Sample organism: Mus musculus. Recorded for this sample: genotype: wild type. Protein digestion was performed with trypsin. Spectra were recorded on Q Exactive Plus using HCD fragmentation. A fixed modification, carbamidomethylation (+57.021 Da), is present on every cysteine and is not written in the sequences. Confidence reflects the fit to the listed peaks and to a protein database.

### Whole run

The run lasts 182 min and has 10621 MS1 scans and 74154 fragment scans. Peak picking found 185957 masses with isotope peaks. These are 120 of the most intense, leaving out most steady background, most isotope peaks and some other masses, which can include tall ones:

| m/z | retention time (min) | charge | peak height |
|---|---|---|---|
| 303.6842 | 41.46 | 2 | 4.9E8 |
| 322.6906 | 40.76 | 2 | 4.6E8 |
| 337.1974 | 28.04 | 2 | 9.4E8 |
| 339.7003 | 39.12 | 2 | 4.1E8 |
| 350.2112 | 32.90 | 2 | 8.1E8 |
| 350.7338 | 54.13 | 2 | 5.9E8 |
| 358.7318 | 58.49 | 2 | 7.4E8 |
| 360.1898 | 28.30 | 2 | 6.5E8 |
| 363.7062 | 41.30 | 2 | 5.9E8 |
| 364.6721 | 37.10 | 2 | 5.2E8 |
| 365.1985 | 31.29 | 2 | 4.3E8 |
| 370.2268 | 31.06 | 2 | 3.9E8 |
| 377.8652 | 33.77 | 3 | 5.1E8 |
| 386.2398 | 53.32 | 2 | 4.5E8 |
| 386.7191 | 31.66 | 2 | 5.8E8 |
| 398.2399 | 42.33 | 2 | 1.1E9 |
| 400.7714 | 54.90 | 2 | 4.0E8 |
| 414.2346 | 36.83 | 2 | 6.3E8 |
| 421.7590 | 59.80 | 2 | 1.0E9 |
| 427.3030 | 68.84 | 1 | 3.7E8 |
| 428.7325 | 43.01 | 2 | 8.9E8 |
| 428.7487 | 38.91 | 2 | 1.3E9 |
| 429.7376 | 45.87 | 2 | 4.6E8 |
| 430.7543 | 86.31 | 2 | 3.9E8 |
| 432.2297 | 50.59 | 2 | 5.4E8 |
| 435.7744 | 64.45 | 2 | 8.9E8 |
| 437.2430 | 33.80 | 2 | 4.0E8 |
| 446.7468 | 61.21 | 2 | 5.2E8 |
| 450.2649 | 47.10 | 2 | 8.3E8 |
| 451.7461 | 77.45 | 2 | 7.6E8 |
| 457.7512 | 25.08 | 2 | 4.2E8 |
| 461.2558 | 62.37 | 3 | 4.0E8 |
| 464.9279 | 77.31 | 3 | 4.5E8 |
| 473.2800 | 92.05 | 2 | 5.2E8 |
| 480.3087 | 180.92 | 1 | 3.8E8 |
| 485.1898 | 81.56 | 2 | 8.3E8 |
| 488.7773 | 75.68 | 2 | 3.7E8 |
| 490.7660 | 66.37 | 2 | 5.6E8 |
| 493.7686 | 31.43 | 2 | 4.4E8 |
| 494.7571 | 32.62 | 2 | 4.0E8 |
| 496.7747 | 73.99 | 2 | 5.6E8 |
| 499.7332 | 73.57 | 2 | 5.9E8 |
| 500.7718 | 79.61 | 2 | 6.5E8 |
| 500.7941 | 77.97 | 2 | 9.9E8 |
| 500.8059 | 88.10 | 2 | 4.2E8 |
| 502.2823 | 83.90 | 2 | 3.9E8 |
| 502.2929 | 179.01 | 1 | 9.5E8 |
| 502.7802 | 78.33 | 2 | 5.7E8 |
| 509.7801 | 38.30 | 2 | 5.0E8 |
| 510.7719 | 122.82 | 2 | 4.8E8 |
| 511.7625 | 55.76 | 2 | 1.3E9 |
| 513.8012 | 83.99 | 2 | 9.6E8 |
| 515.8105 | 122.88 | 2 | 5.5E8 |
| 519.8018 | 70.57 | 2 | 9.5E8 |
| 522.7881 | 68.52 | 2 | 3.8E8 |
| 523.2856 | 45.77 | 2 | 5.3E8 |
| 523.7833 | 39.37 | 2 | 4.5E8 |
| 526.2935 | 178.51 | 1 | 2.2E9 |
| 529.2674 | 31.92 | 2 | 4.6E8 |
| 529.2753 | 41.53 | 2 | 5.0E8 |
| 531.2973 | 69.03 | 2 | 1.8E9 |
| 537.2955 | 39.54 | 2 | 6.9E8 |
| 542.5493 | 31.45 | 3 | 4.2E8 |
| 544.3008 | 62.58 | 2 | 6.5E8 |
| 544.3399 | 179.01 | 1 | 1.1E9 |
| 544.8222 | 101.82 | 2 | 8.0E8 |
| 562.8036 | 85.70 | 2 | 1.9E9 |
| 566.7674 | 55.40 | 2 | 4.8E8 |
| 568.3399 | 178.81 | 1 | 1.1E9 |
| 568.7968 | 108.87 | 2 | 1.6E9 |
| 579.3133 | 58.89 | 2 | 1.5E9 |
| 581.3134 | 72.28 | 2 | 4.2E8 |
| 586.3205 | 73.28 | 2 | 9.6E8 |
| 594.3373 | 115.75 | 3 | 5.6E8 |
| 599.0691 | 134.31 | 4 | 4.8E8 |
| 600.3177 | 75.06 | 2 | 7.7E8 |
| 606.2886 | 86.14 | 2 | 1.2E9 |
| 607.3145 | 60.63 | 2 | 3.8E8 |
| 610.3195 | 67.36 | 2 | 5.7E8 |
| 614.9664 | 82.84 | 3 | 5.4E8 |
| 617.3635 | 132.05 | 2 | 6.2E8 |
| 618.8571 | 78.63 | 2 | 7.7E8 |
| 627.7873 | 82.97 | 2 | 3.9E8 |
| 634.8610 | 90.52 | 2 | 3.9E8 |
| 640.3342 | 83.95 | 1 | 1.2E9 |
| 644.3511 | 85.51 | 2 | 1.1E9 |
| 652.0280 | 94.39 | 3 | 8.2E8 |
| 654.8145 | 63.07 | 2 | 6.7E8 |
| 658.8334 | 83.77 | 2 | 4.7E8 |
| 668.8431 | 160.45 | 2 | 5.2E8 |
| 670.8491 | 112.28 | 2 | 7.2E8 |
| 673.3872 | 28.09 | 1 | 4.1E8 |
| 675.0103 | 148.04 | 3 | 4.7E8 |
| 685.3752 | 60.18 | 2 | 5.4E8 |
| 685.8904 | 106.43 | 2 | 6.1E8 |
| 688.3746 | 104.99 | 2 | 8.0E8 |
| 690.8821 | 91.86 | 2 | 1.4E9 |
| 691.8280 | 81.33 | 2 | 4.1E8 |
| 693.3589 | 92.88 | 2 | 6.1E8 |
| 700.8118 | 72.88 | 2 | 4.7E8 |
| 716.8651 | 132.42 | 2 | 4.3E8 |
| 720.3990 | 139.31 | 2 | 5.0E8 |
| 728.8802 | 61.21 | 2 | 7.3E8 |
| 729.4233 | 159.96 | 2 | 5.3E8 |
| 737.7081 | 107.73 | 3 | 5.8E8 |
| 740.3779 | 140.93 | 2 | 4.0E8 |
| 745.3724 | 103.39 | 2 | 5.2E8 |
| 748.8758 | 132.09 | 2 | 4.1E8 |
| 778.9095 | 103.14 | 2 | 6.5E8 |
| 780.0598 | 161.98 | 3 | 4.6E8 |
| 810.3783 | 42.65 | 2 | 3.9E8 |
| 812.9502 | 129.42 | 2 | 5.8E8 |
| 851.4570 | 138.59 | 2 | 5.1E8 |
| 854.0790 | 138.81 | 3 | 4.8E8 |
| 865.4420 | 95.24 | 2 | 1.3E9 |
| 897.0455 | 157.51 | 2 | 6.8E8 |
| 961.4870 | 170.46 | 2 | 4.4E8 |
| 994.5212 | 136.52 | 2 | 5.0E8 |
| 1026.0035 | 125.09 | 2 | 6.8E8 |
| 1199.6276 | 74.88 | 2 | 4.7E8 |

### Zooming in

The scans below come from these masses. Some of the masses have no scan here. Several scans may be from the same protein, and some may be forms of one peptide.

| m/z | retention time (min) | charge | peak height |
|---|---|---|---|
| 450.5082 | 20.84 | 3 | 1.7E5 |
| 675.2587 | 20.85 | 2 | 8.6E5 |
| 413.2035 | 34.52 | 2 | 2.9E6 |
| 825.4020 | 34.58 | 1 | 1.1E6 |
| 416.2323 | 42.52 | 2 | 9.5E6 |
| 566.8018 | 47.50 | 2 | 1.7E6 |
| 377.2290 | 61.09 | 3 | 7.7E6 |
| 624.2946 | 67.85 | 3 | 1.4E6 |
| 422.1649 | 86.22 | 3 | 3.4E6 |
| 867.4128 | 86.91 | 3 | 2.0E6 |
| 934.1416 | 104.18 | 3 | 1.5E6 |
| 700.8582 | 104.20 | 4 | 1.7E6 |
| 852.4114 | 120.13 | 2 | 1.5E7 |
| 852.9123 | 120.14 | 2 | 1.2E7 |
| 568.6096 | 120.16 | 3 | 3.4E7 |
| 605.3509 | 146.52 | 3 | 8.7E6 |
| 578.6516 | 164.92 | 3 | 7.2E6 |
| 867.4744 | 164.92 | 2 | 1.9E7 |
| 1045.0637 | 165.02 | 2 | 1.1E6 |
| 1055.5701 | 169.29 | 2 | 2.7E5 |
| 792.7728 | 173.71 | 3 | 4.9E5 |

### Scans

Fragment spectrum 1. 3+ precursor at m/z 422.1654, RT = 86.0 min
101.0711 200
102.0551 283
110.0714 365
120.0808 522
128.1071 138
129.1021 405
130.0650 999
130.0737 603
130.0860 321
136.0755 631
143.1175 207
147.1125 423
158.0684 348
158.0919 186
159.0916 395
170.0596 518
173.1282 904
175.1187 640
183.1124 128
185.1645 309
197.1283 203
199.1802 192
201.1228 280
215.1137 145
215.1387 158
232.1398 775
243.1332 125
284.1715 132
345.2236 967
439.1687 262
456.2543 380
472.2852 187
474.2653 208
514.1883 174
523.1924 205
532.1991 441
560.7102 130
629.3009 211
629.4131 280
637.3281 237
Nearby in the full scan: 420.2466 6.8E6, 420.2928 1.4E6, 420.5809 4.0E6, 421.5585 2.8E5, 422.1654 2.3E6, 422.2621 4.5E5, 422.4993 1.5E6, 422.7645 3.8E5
Annotation: none made
ID: no reliable match

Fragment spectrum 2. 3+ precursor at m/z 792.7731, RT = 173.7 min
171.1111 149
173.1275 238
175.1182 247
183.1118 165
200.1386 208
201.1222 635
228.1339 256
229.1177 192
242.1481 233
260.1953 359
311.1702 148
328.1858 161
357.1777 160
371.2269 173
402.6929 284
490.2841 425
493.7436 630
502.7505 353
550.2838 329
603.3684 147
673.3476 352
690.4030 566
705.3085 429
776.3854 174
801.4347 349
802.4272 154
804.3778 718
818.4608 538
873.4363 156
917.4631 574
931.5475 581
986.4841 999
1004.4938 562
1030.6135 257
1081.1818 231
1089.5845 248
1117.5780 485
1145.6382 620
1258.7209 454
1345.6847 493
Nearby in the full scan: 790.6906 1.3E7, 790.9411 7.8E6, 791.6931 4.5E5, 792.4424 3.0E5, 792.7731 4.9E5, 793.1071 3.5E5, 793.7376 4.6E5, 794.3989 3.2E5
Annotation:
- int AV, 171.1111
- int LS-CO, 173.1275
- int LS-H2O, 183.1118
- int LS, 201.1222
- int LD, 229.1177
- int LQ, 242.1481
- y2, 260.1953
- int LDV, 328.1858
- y3-H2O, 371.2269
- b7++, 402.6929
- y4, 490.2841
- b9-H2O++, 493.7436
- b9++, 502.7505
- b10-H2O++, 550.2838
- y5, 603.3684
- b12++, 673.3476
- y6, 690.4030
- b6, 705.3085
- a7, 776.3854
- y7-NH3, 801.4347
- b7, 804.3778
- y7, 818.4608
- b8, 917.4631
- y8, 931.5475
- b9-H2O, 986.4841
- b9, 1004.4938
- y9, 1030.6135
- a10, 1089.5845
- b10, 1117.5780
- y10, 1145.6382
- y11, 1258.7209
- b12, 1345.6847
ID: RPYGCAVLSILDVLQSLTELK via the M+1 peak
Certainty: 0.99

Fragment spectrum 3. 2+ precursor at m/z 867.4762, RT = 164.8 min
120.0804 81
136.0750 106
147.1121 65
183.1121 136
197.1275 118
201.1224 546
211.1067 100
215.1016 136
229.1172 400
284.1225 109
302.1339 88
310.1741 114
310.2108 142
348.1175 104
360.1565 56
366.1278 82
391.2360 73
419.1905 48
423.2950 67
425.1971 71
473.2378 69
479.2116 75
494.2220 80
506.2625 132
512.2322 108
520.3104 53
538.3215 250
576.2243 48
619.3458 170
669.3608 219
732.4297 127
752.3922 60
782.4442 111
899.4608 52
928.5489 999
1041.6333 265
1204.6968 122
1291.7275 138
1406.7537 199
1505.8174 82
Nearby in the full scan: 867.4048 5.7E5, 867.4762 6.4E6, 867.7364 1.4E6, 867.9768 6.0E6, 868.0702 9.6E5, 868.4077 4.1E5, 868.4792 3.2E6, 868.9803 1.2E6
Annotation:
- Y immonium, 136.0750
- y1, 147.1121
- int PV, 197.1275
- a2, 201.1224
- b2-H2O, 211.1067
- int VD, 215.1016
- b2, 229.1172
- int VDS-H2O, 284.1225
- int VDS, 302.1339
- b3-H2O, 310.1741
- int LPV, 310.2108
- int DSY-H2O, 348.1175
- int LDM, 360.1565
- int DSY, 366.1278
- y3, 391.2360
- int LPVI, 423.2950
- b4-H2O, 425.1971
- int ILDM, 473.2378
- int DSYL, 479.2116
- y4, 506.2625
- b5-H2O, 512.2322
- int PVILD, 538.3215
- y5, 619.3458
- int PVILDM, 669.3608
- y6, 732.4297
- y8, 928.5489
- y9, 1041.6333
- y10, 1204.6968
- y11, 1291.7275
- y12, 1406.7537
- y13, 1505.8174
ID: EVVDSYLPVILDMIK
Certainty: 0.99

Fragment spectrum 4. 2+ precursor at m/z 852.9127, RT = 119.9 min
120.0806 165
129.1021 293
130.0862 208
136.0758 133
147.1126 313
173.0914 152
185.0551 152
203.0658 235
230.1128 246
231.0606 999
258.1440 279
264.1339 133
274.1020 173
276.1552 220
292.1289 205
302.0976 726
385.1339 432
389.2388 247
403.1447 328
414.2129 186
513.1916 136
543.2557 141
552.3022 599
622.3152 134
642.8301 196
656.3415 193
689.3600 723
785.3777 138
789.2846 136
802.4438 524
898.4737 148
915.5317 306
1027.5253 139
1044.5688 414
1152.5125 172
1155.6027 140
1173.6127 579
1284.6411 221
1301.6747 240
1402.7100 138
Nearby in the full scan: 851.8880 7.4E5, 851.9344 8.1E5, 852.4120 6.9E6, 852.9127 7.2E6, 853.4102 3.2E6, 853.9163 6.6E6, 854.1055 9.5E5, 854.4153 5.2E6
Annotation:
- y1-H2O, 129.1021
- y1-NH3, 130.0862
- Y immonium, 136.0758
- y1, 147.1126
- int AT, 173.0914
- a2, 203.0658
- int TQ, 230.1128
- b2, 231.0606
- y2-H2O, 258.1440
- a3, 274.1020
- y2, 276.1552
- b3, 302.0976
- b4-H2O, 385.1339
- y3, 389.2388
- b4, 403.1447
- int LHY, 414.2129
- b5-H2O, 513.1916
- int HYLE, 543.2557
- y4, 552.3022
- y10-NH3++, 642.8301
- y5, 689.3600
- b7, 789.2846
- y6, 802.4438
- y7, 915.5317
- y8, 1044.5688
- b10, 1152.5125
- y9-H2O, 1155.6027
- y9, 1173.6127
- y10-NH3, 1284.6411
- y10, 1301.6747
- y11, 1402.7100
ID: DN[Deamidated]ATQEEILHYLEK via the M+1 peak
Certainty: 0.90

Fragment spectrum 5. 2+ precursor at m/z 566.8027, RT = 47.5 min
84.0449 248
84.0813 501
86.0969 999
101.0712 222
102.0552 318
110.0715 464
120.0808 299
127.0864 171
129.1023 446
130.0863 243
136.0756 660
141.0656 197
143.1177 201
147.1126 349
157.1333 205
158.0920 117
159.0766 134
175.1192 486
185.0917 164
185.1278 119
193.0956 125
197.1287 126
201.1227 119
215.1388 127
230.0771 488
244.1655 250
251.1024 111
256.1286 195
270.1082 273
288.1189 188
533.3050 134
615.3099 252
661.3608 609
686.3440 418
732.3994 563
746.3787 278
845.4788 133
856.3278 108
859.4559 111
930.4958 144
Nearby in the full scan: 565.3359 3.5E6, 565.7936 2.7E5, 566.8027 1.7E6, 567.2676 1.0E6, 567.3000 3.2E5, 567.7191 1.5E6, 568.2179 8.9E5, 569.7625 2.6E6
Annotation:
- E-H2O immonium, 84.0449
- L/I immonium, 86.0969
- E immonium, 102.0552
- b2-H2O, 141.0656
- y1-NH3, 158.0920
- b2, 159.0766
- y1, 175.1192
- b3-H2O, 270.1082
- b3, 288.1189
- y5, 533.3050
- y7, 661.3608
- y8, 732.3994
- y9, 845.4788
ID: GTELAGATVTGR
Certainty: 0.99

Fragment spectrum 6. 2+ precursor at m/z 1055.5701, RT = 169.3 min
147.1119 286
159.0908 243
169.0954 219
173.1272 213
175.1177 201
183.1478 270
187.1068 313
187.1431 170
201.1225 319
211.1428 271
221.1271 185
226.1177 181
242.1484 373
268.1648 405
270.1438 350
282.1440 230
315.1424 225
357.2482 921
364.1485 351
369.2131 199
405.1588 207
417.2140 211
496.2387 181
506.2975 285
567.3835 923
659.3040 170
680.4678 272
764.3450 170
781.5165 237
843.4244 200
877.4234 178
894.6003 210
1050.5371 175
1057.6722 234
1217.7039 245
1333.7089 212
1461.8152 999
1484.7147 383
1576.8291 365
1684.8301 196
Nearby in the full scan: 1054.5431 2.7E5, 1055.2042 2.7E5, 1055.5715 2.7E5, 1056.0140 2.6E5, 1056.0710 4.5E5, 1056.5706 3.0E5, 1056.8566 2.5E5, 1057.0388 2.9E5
Annotation:
- y1, 147.1119
- b2-H2O, 169.0954
- int VT-CO, 173.1272
- int LP-CO, 183.1478
- b2, 187.1068
- int VT, 201.1225
- int LP, 211.1428
- b3-H2O, 268.1648
- y3, 357.2482
- int TFD, 364.1485
- b4-H2O, 369.2131
- int PFC, 405.1588
- y5, 567.3835
- y6, 680.4678
- y7, 781.5165
- y8, 894.6003
- y9, 1057.6722
- y10, 1217.7039
- y12, 1461.8152
- y13, 1576.8291
ID: VSVTFDPFCYLTLPLPLK
Certainty: 0.99

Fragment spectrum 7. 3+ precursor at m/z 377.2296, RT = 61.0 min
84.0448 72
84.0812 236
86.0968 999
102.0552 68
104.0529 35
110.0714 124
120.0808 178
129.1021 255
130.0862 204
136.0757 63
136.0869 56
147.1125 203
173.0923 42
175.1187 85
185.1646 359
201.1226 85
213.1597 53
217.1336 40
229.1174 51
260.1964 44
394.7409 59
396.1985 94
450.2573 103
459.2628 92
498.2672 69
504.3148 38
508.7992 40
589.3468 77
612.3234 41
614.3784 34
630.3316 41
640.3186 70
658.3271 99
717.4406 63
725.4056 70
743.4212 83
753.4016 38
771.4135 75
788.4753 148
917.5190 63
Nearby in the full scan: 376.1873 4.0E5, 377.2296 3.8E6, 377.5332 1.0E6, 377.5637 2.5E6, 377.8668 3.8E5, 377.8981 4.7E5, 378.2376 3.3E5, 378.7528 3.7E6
Annotation:
- E-H2O immonium, 84.0448
- K-NH3 immonium, 84.0812
- L/I immonium, 86.0968
- E immonium, 102.0552
- F immonium, 120.0808
- y1-H2O, 129.1021
- y1-NH3, 130.0862
- y1, 147.1125
- a2, 185.1646
- int VE-CO, 201.1226
- b2, 213.1597
- int VE, 229.1174
- y2, 260.1964
- y7++, 394.7409
- y8-H2O++, 450.2573
- y8++, 459.2628
- y4, 504.3148
- y9++, 508.7992
- y6, 717.4406
- y7, 788.4753
- y8, 917.5190
ID: LVEAGRPFIK
Certainty: 0.99

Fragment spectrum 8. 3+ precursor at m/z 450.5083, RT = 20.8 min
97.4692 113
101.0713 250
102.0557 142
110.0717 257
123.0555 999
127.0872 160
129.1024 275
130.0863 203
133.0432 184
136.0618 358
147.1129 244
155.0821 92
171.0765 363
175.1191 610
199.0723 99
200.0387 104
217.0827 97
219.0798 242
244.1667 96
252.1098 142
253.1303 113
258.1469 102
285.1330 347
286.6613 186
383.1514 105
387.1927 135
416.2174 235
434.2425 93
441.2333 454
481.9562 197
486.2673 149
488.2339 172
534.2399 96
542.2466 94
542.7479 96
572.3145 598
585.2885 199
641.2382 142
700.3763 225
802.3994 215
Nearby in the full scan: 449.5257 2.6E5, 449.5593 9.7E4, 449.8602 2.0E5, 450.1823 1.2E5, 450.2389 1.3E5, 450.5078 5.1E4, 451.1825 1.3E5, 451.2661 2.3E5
Annotation:
- E immonium, 102.0557
- H immonium, 110.0717
- y1-H2O, 129.1024
- y1-NH3, 130.0863
- C(cam) immonium, 133.0432
- y1, 147.1129
- b2, 252.1098
- y2-H2O, 258.1469
- b3, 383.1514
- y3-H2O, 387.1927
- y4, 534.2399
ID: HNMCGDTEEEK
Certainty: 0.90

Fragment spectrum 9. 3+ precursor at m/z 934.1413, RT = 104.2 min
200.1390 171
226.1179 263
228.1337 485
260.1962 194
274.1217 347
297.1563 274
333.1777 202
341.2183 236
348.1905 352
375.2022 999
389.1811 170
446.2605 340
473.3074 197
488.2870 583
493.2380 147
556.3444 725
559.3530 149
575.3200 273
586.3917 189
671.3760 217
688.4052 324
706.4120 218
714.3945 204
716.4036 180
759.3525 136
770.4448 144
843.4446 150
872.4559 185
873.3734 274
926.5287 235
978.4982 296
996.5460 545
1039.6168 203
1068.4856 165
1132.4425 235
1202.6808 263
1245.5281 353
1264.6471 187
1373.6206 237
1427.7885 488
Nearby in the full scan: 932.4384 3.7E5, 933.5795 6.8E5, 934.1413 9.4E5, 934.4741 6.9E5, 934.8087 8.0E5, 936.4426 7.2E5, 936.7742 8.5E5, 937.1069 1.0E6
Annotation:
- y2, 260.1962
- b2, 274.1217
- int PAQ, 297.1563
- int PQY, 389.1811
- y5, 556.3444
- y12++, 714.3945
- y8, 926.5287
- y9, 1039.6168
- b9, 1132.4425
- y10, 1202.6808
- b10, 1245.5281
- b11, 1373.6206
- y12, 1427.7885
ID: LCYNSNHENLKPQYLEQLPAQLK
Certainty: 0.90

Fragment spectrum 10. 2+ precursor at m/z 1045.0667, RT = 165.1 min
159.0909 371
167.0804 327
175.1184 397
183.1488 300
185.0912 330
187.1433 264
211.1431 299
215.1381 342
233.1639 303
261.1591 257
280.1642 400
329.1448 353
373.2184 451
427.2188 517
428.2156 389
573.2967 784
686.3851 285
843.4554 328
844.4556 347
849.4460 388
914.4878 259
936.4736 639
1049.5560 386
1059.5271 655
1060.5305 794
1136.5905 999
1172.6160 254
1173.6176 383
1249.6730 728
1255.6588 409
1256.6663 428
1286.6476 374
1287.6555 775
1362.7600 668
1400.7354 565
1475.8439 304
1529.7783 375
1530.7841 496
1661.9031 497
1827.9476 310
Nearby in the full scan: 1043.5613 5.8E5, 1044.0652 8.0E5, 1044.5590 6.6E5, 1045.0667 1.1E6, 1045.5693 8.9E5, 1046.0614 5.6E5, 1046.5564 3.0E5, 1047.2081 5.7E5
Annotation:
- y1, 175.1184
- b4, 329.1448
- b5, 428.2156
- y5, 573.2967
- y6, 686.3851
- y7, 849.4460
- y8, 936.4736
- y9, 1049.5560
- y10, 1136.5905
- y11, 1249.6730
- y12, 1362.7600
- y13, 1475.8439
- y15, 1661.9031
ID: AADAVGEILLSLSYLPTAER
Certainty: 0.99

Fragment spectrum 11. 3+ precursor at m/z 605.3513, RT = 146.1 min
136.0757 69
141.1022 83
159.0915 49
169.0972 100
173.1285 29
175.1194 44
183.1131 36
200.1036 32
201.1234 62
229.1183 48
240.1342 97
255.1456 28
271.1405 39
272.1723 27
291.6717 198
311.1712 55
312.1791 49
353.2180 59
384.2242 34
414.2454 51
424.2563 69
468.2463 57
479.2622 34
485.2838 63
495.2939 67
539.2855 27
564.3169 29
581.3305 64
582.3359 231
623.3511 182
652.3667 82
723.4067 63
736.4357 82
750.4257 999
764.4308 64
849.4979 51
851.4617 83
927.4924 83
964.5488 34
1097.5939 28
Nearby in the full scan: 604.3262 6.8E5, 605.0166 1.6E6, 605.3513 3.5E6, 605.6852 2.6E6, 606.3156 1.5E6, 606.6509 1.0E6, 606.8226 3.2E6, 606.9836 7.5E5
Annotation:
- int PA-CO, 141.1022
- int PA, 169.0972
- y1, 175.1194
- int AQ, 200.1036
- a2, 201.1234
- b2, 229.1183
- int PAA, 240.1342
- y2-NH3, 255.1456
- int AAQ, 271.1405
- y2, 272.1723
- y6++, 291.6717
- int APAA, 311.1712
- int PAAL, 353.2180
- int LAAQ, 384.2242
- y4, 414.2454
- int PAALA, 424.2563
- b5, 468.2463
- int PAPAAA, 479.2622
- y5, 485.2838
- int PAALAA, 495.2939
- b6, 581.3305
- y6, 582.3359
- b7, 652.3667
- b8, 723.4067
- y8, 750.4257
- y9, 849.4979
- b9, 851.4617
- b10, 964.5488
ID: LDPAALAAQLVPAPAAAPR via the M+1 peak
Certainty: 0.90

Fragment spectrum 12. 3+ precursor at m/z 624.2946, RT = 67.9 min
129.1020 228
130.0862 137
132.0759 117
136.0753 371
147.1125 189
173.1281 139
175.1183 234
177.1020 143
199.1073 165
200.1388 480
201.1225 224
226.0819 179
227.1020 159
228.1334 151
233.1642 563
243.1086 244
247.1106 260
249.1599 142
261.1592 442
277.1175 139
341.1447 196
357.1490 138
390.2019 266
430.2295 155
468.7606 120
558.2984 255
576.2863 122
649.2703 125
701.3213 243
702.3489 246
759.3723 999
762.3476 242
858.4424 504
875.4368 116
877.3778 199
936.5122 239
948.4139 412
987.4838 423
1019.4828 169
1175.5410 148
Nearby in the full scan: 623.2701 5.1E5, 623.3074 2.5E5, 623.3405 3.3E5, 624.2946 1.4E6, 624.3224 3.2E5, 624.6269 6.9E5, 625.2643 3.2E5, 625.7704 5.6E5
Annotation:
- Y immonium, 136.0753
- y1, 175.1183
- b2-NH3, 226.0819
- b2, 243.1086
- int PEN, 341.1447
- b3, 357.1490
- y4, 576.2863
- y12++, 701.3213
- y6, 762.3476
- y7, 877.3778
- y8, 948.4139
- y10, 1175.5410
ID: NQNLPENIAN[Deamidated]GEHYTR
Certainty: 0.99

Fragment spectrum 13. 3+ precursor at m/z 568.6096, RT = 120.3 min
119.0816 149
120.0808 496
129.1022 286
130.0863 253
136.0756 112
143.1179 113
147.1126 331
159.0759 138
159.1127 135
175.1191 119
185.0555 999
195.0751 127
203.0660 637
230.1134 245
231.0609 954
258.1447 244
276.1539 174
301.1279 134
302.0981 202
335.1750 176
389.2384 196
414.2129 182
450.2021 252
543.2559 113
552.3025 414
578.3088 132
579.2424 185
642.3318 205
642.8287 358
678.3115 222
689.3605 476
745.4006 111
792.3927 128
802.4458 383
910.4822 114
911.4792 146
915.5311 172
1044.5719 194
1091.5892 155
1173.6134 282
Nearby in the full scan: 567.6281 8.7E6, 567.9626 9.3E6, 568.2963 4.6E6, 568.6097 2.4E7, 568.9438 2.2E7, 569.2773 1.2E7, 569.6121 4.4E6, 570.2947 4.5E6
Annotation:
- y1-H2O, 129.1022
- y1-NH3, 130.0863
- Y immonium, 136.0756
- y1, 147.1126
- a2, 203.0660
- int TQ, 230.1134
- b2, 231.0609
- y2-H2O, 258.1447
- y2, 276.1539
- int HY, 301.1279
- b3, 302.0981
- y3, 389.2384
- int LHY, 414.2129
- int HYLE, 543.2559
- y4, 552.3025
- y9-H2O++, 578.3088
- y10-H2O++, 642.3318
- y10-NH3++, 642.8287
- y5, 689.3605
- y6, 802.4458
- y7, 915.5311
- y8, 1044.5719
- y9, 1173.6134
ID: DN[Deamidated]ATQEEILHYLEK
Certainty: 0.90

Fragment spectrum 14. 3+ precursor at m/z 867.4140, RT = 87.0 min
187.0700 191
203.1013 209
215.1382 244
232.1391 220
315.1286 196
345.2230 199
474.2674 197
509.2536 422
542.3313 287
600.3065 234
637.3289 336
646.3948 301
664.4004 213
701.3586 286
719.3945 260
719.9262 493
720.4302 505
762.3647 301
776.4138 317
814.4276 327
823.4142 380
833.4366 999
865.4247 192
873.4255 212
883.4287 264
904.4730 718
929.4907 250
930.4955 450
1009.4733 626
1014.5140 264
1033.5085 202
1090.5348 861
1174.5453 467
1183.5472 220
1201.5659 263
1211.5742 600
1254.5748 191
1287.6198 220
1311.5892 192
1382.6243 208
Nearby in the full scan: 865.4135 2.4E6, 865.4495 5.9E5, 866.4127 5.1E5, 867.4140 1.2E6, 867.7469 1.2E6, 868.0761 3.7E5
Annotation:
- int GE, 187.0700
- y4-NH3++, 203.1013
- a2, 215.1382
- int QGE, 315.1286
- y5, 509.2536
- y7, 719.3945
- y8, 776.4138
- y9, 833.4366
- b7-H2O, 865.4247
- b7, 883.4287
- y10, 904.4730
- y11, 1033.5085
- y12, 1090.5348
- b11, 1183.5472
- y13-NH3, 1201.5659
- b12, 1254.5748
- b13, 1311.5892
- b14, 1382.6243
ID: ELENHFLGGGEAGAQGEAGGPLSSTSK
Certainty: 0.90

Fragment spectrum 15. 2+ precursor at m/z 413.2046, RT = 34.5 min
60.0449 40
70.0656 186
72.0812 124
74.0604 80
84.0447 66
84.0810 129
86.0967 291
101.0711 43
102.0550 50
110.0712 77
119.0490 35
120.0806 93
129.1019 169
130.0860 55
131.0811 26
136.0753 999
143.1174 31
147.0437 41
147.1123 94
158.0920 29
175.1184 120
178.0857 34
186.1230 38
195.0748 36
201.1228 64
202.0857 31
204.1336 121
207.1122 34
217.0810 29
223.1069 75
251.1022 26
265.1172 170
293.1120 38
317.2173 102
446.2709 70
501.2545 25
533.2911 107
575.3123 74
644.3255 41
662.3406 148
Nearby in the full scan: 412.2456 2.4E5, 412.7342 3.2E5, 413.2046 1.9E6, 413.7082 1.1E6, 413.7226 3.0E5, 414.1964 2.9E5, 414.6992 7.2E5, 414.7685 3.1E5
Annotation:
- T immonium, 74.0604
- E-H2O immonium, 84.0447
- K-NH3 immonium, 84.0810
- L/I immonium, 86.0967
- E immonium, 102.0550
- y1-H2O, 129.1019
- y1-NH3, 130.0860
- Y immonium, 136.0753
- y1, 147.1123
- y2-H2O, 186.1230
- y2, 204.1336
- int TD, 217.0810
- a2, 265.1172
- b2, 293.1120
- y3, 317.2173
- y5, 533.2911
- y6-H2O, 644.3255
ID: YETDLGK
Certainty: 0.98

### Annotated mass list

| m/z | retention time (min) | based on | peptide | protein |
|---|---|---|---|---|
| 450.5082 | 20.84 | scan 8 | HNMCGDTEEEK | Gstm5 |
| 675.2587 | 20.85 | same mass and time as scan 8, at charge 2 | HNMCGDTEEEK | Gstm5 |
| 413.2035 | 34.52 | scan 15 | YETDLGK | Shank2 |
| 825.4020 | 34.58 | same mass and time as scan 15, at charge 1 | YETDLGK | Shank2 |
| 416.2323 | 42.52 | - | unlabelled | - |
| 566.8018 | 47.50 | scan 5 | GTELAGATVTGR | Slc22a23 |
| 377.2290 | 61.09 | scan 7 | LVEAGRPFIK | Acadsb |
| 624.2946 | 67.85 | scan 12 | NQNLPENIAN[Deamidated]GEHYTR | Slc22a23 |
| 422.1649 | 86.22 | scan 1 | unlabelled | - |
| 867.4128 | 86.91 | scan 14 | ELENHFLGGGEAGAQGEAGGPLSSTSK | Shank2 |
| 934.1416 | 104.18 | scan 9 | LCYNSNHENLKPQYLEQLPAQLK | Gstm5 |
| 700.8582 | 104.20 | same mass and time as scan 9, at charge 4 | LCYNSNHENLKPQYLEQLPAQLK | Gstm5 |
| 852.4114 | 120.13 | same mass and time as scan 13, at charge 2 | DN[Deamidated]ATQEEILHYLEK | Psap |
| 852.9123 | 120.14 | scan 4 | DN[Deamidated]ATQEEILHYLEK via the M+1 peak | Psap |
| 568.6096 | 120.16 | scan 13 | DN[Deamidated]ATQEEILHYLEK | Psap |
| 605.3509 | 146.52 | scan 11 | LDPAALAAQLVPAPAAAPR via the M+1 peak | - |
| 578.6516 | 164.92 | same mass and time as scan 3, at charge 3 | EVVDSYLPVILDMIK | Psap |
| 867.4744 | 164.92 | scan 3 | EVVDSYLPVILDMIK | Psap |
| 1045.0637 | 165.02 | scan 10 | AADAVGEILLSLSYLPTAER | Syt12 |
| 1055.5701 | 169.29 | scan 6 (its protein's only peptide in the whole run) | VSVTFDPFCYLTLPLPLK | Usp4 (rests on one peptide) |
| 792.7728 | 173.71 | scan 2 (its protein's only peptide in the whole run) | RPYGCAVLSILDVLQSLTELK via the M+1 peak | Dock3 (rests on one peptide) |

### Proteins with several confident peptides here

- Scans 3, 4 and 13: 2 peptides of Prosaposin (Psap, Q61207). These scans cover residues 79-92 and 108-122 of its 557 residues.
- Scans 5 and 12: 2 peptides of Solute carrier family 22 member 23 (Slc22a23, Q3UHH2). These scans cover residues 134-145 and 626-641 of its 689 residues.
- Scans 8 and 9: 2 peptides of Glutathione S-transferase Mu 5 (Gstm5, P48774). These scans cover residues 87-97 and 117-139 of its 224 residues.
- Scans 14 and 15: 2 peptides of SH3 and multiple ankyrin repeat domains protein 2 (Shank2, Q80Z38). These scans cover residues 777-803 and 907-913 of its 1476 residues.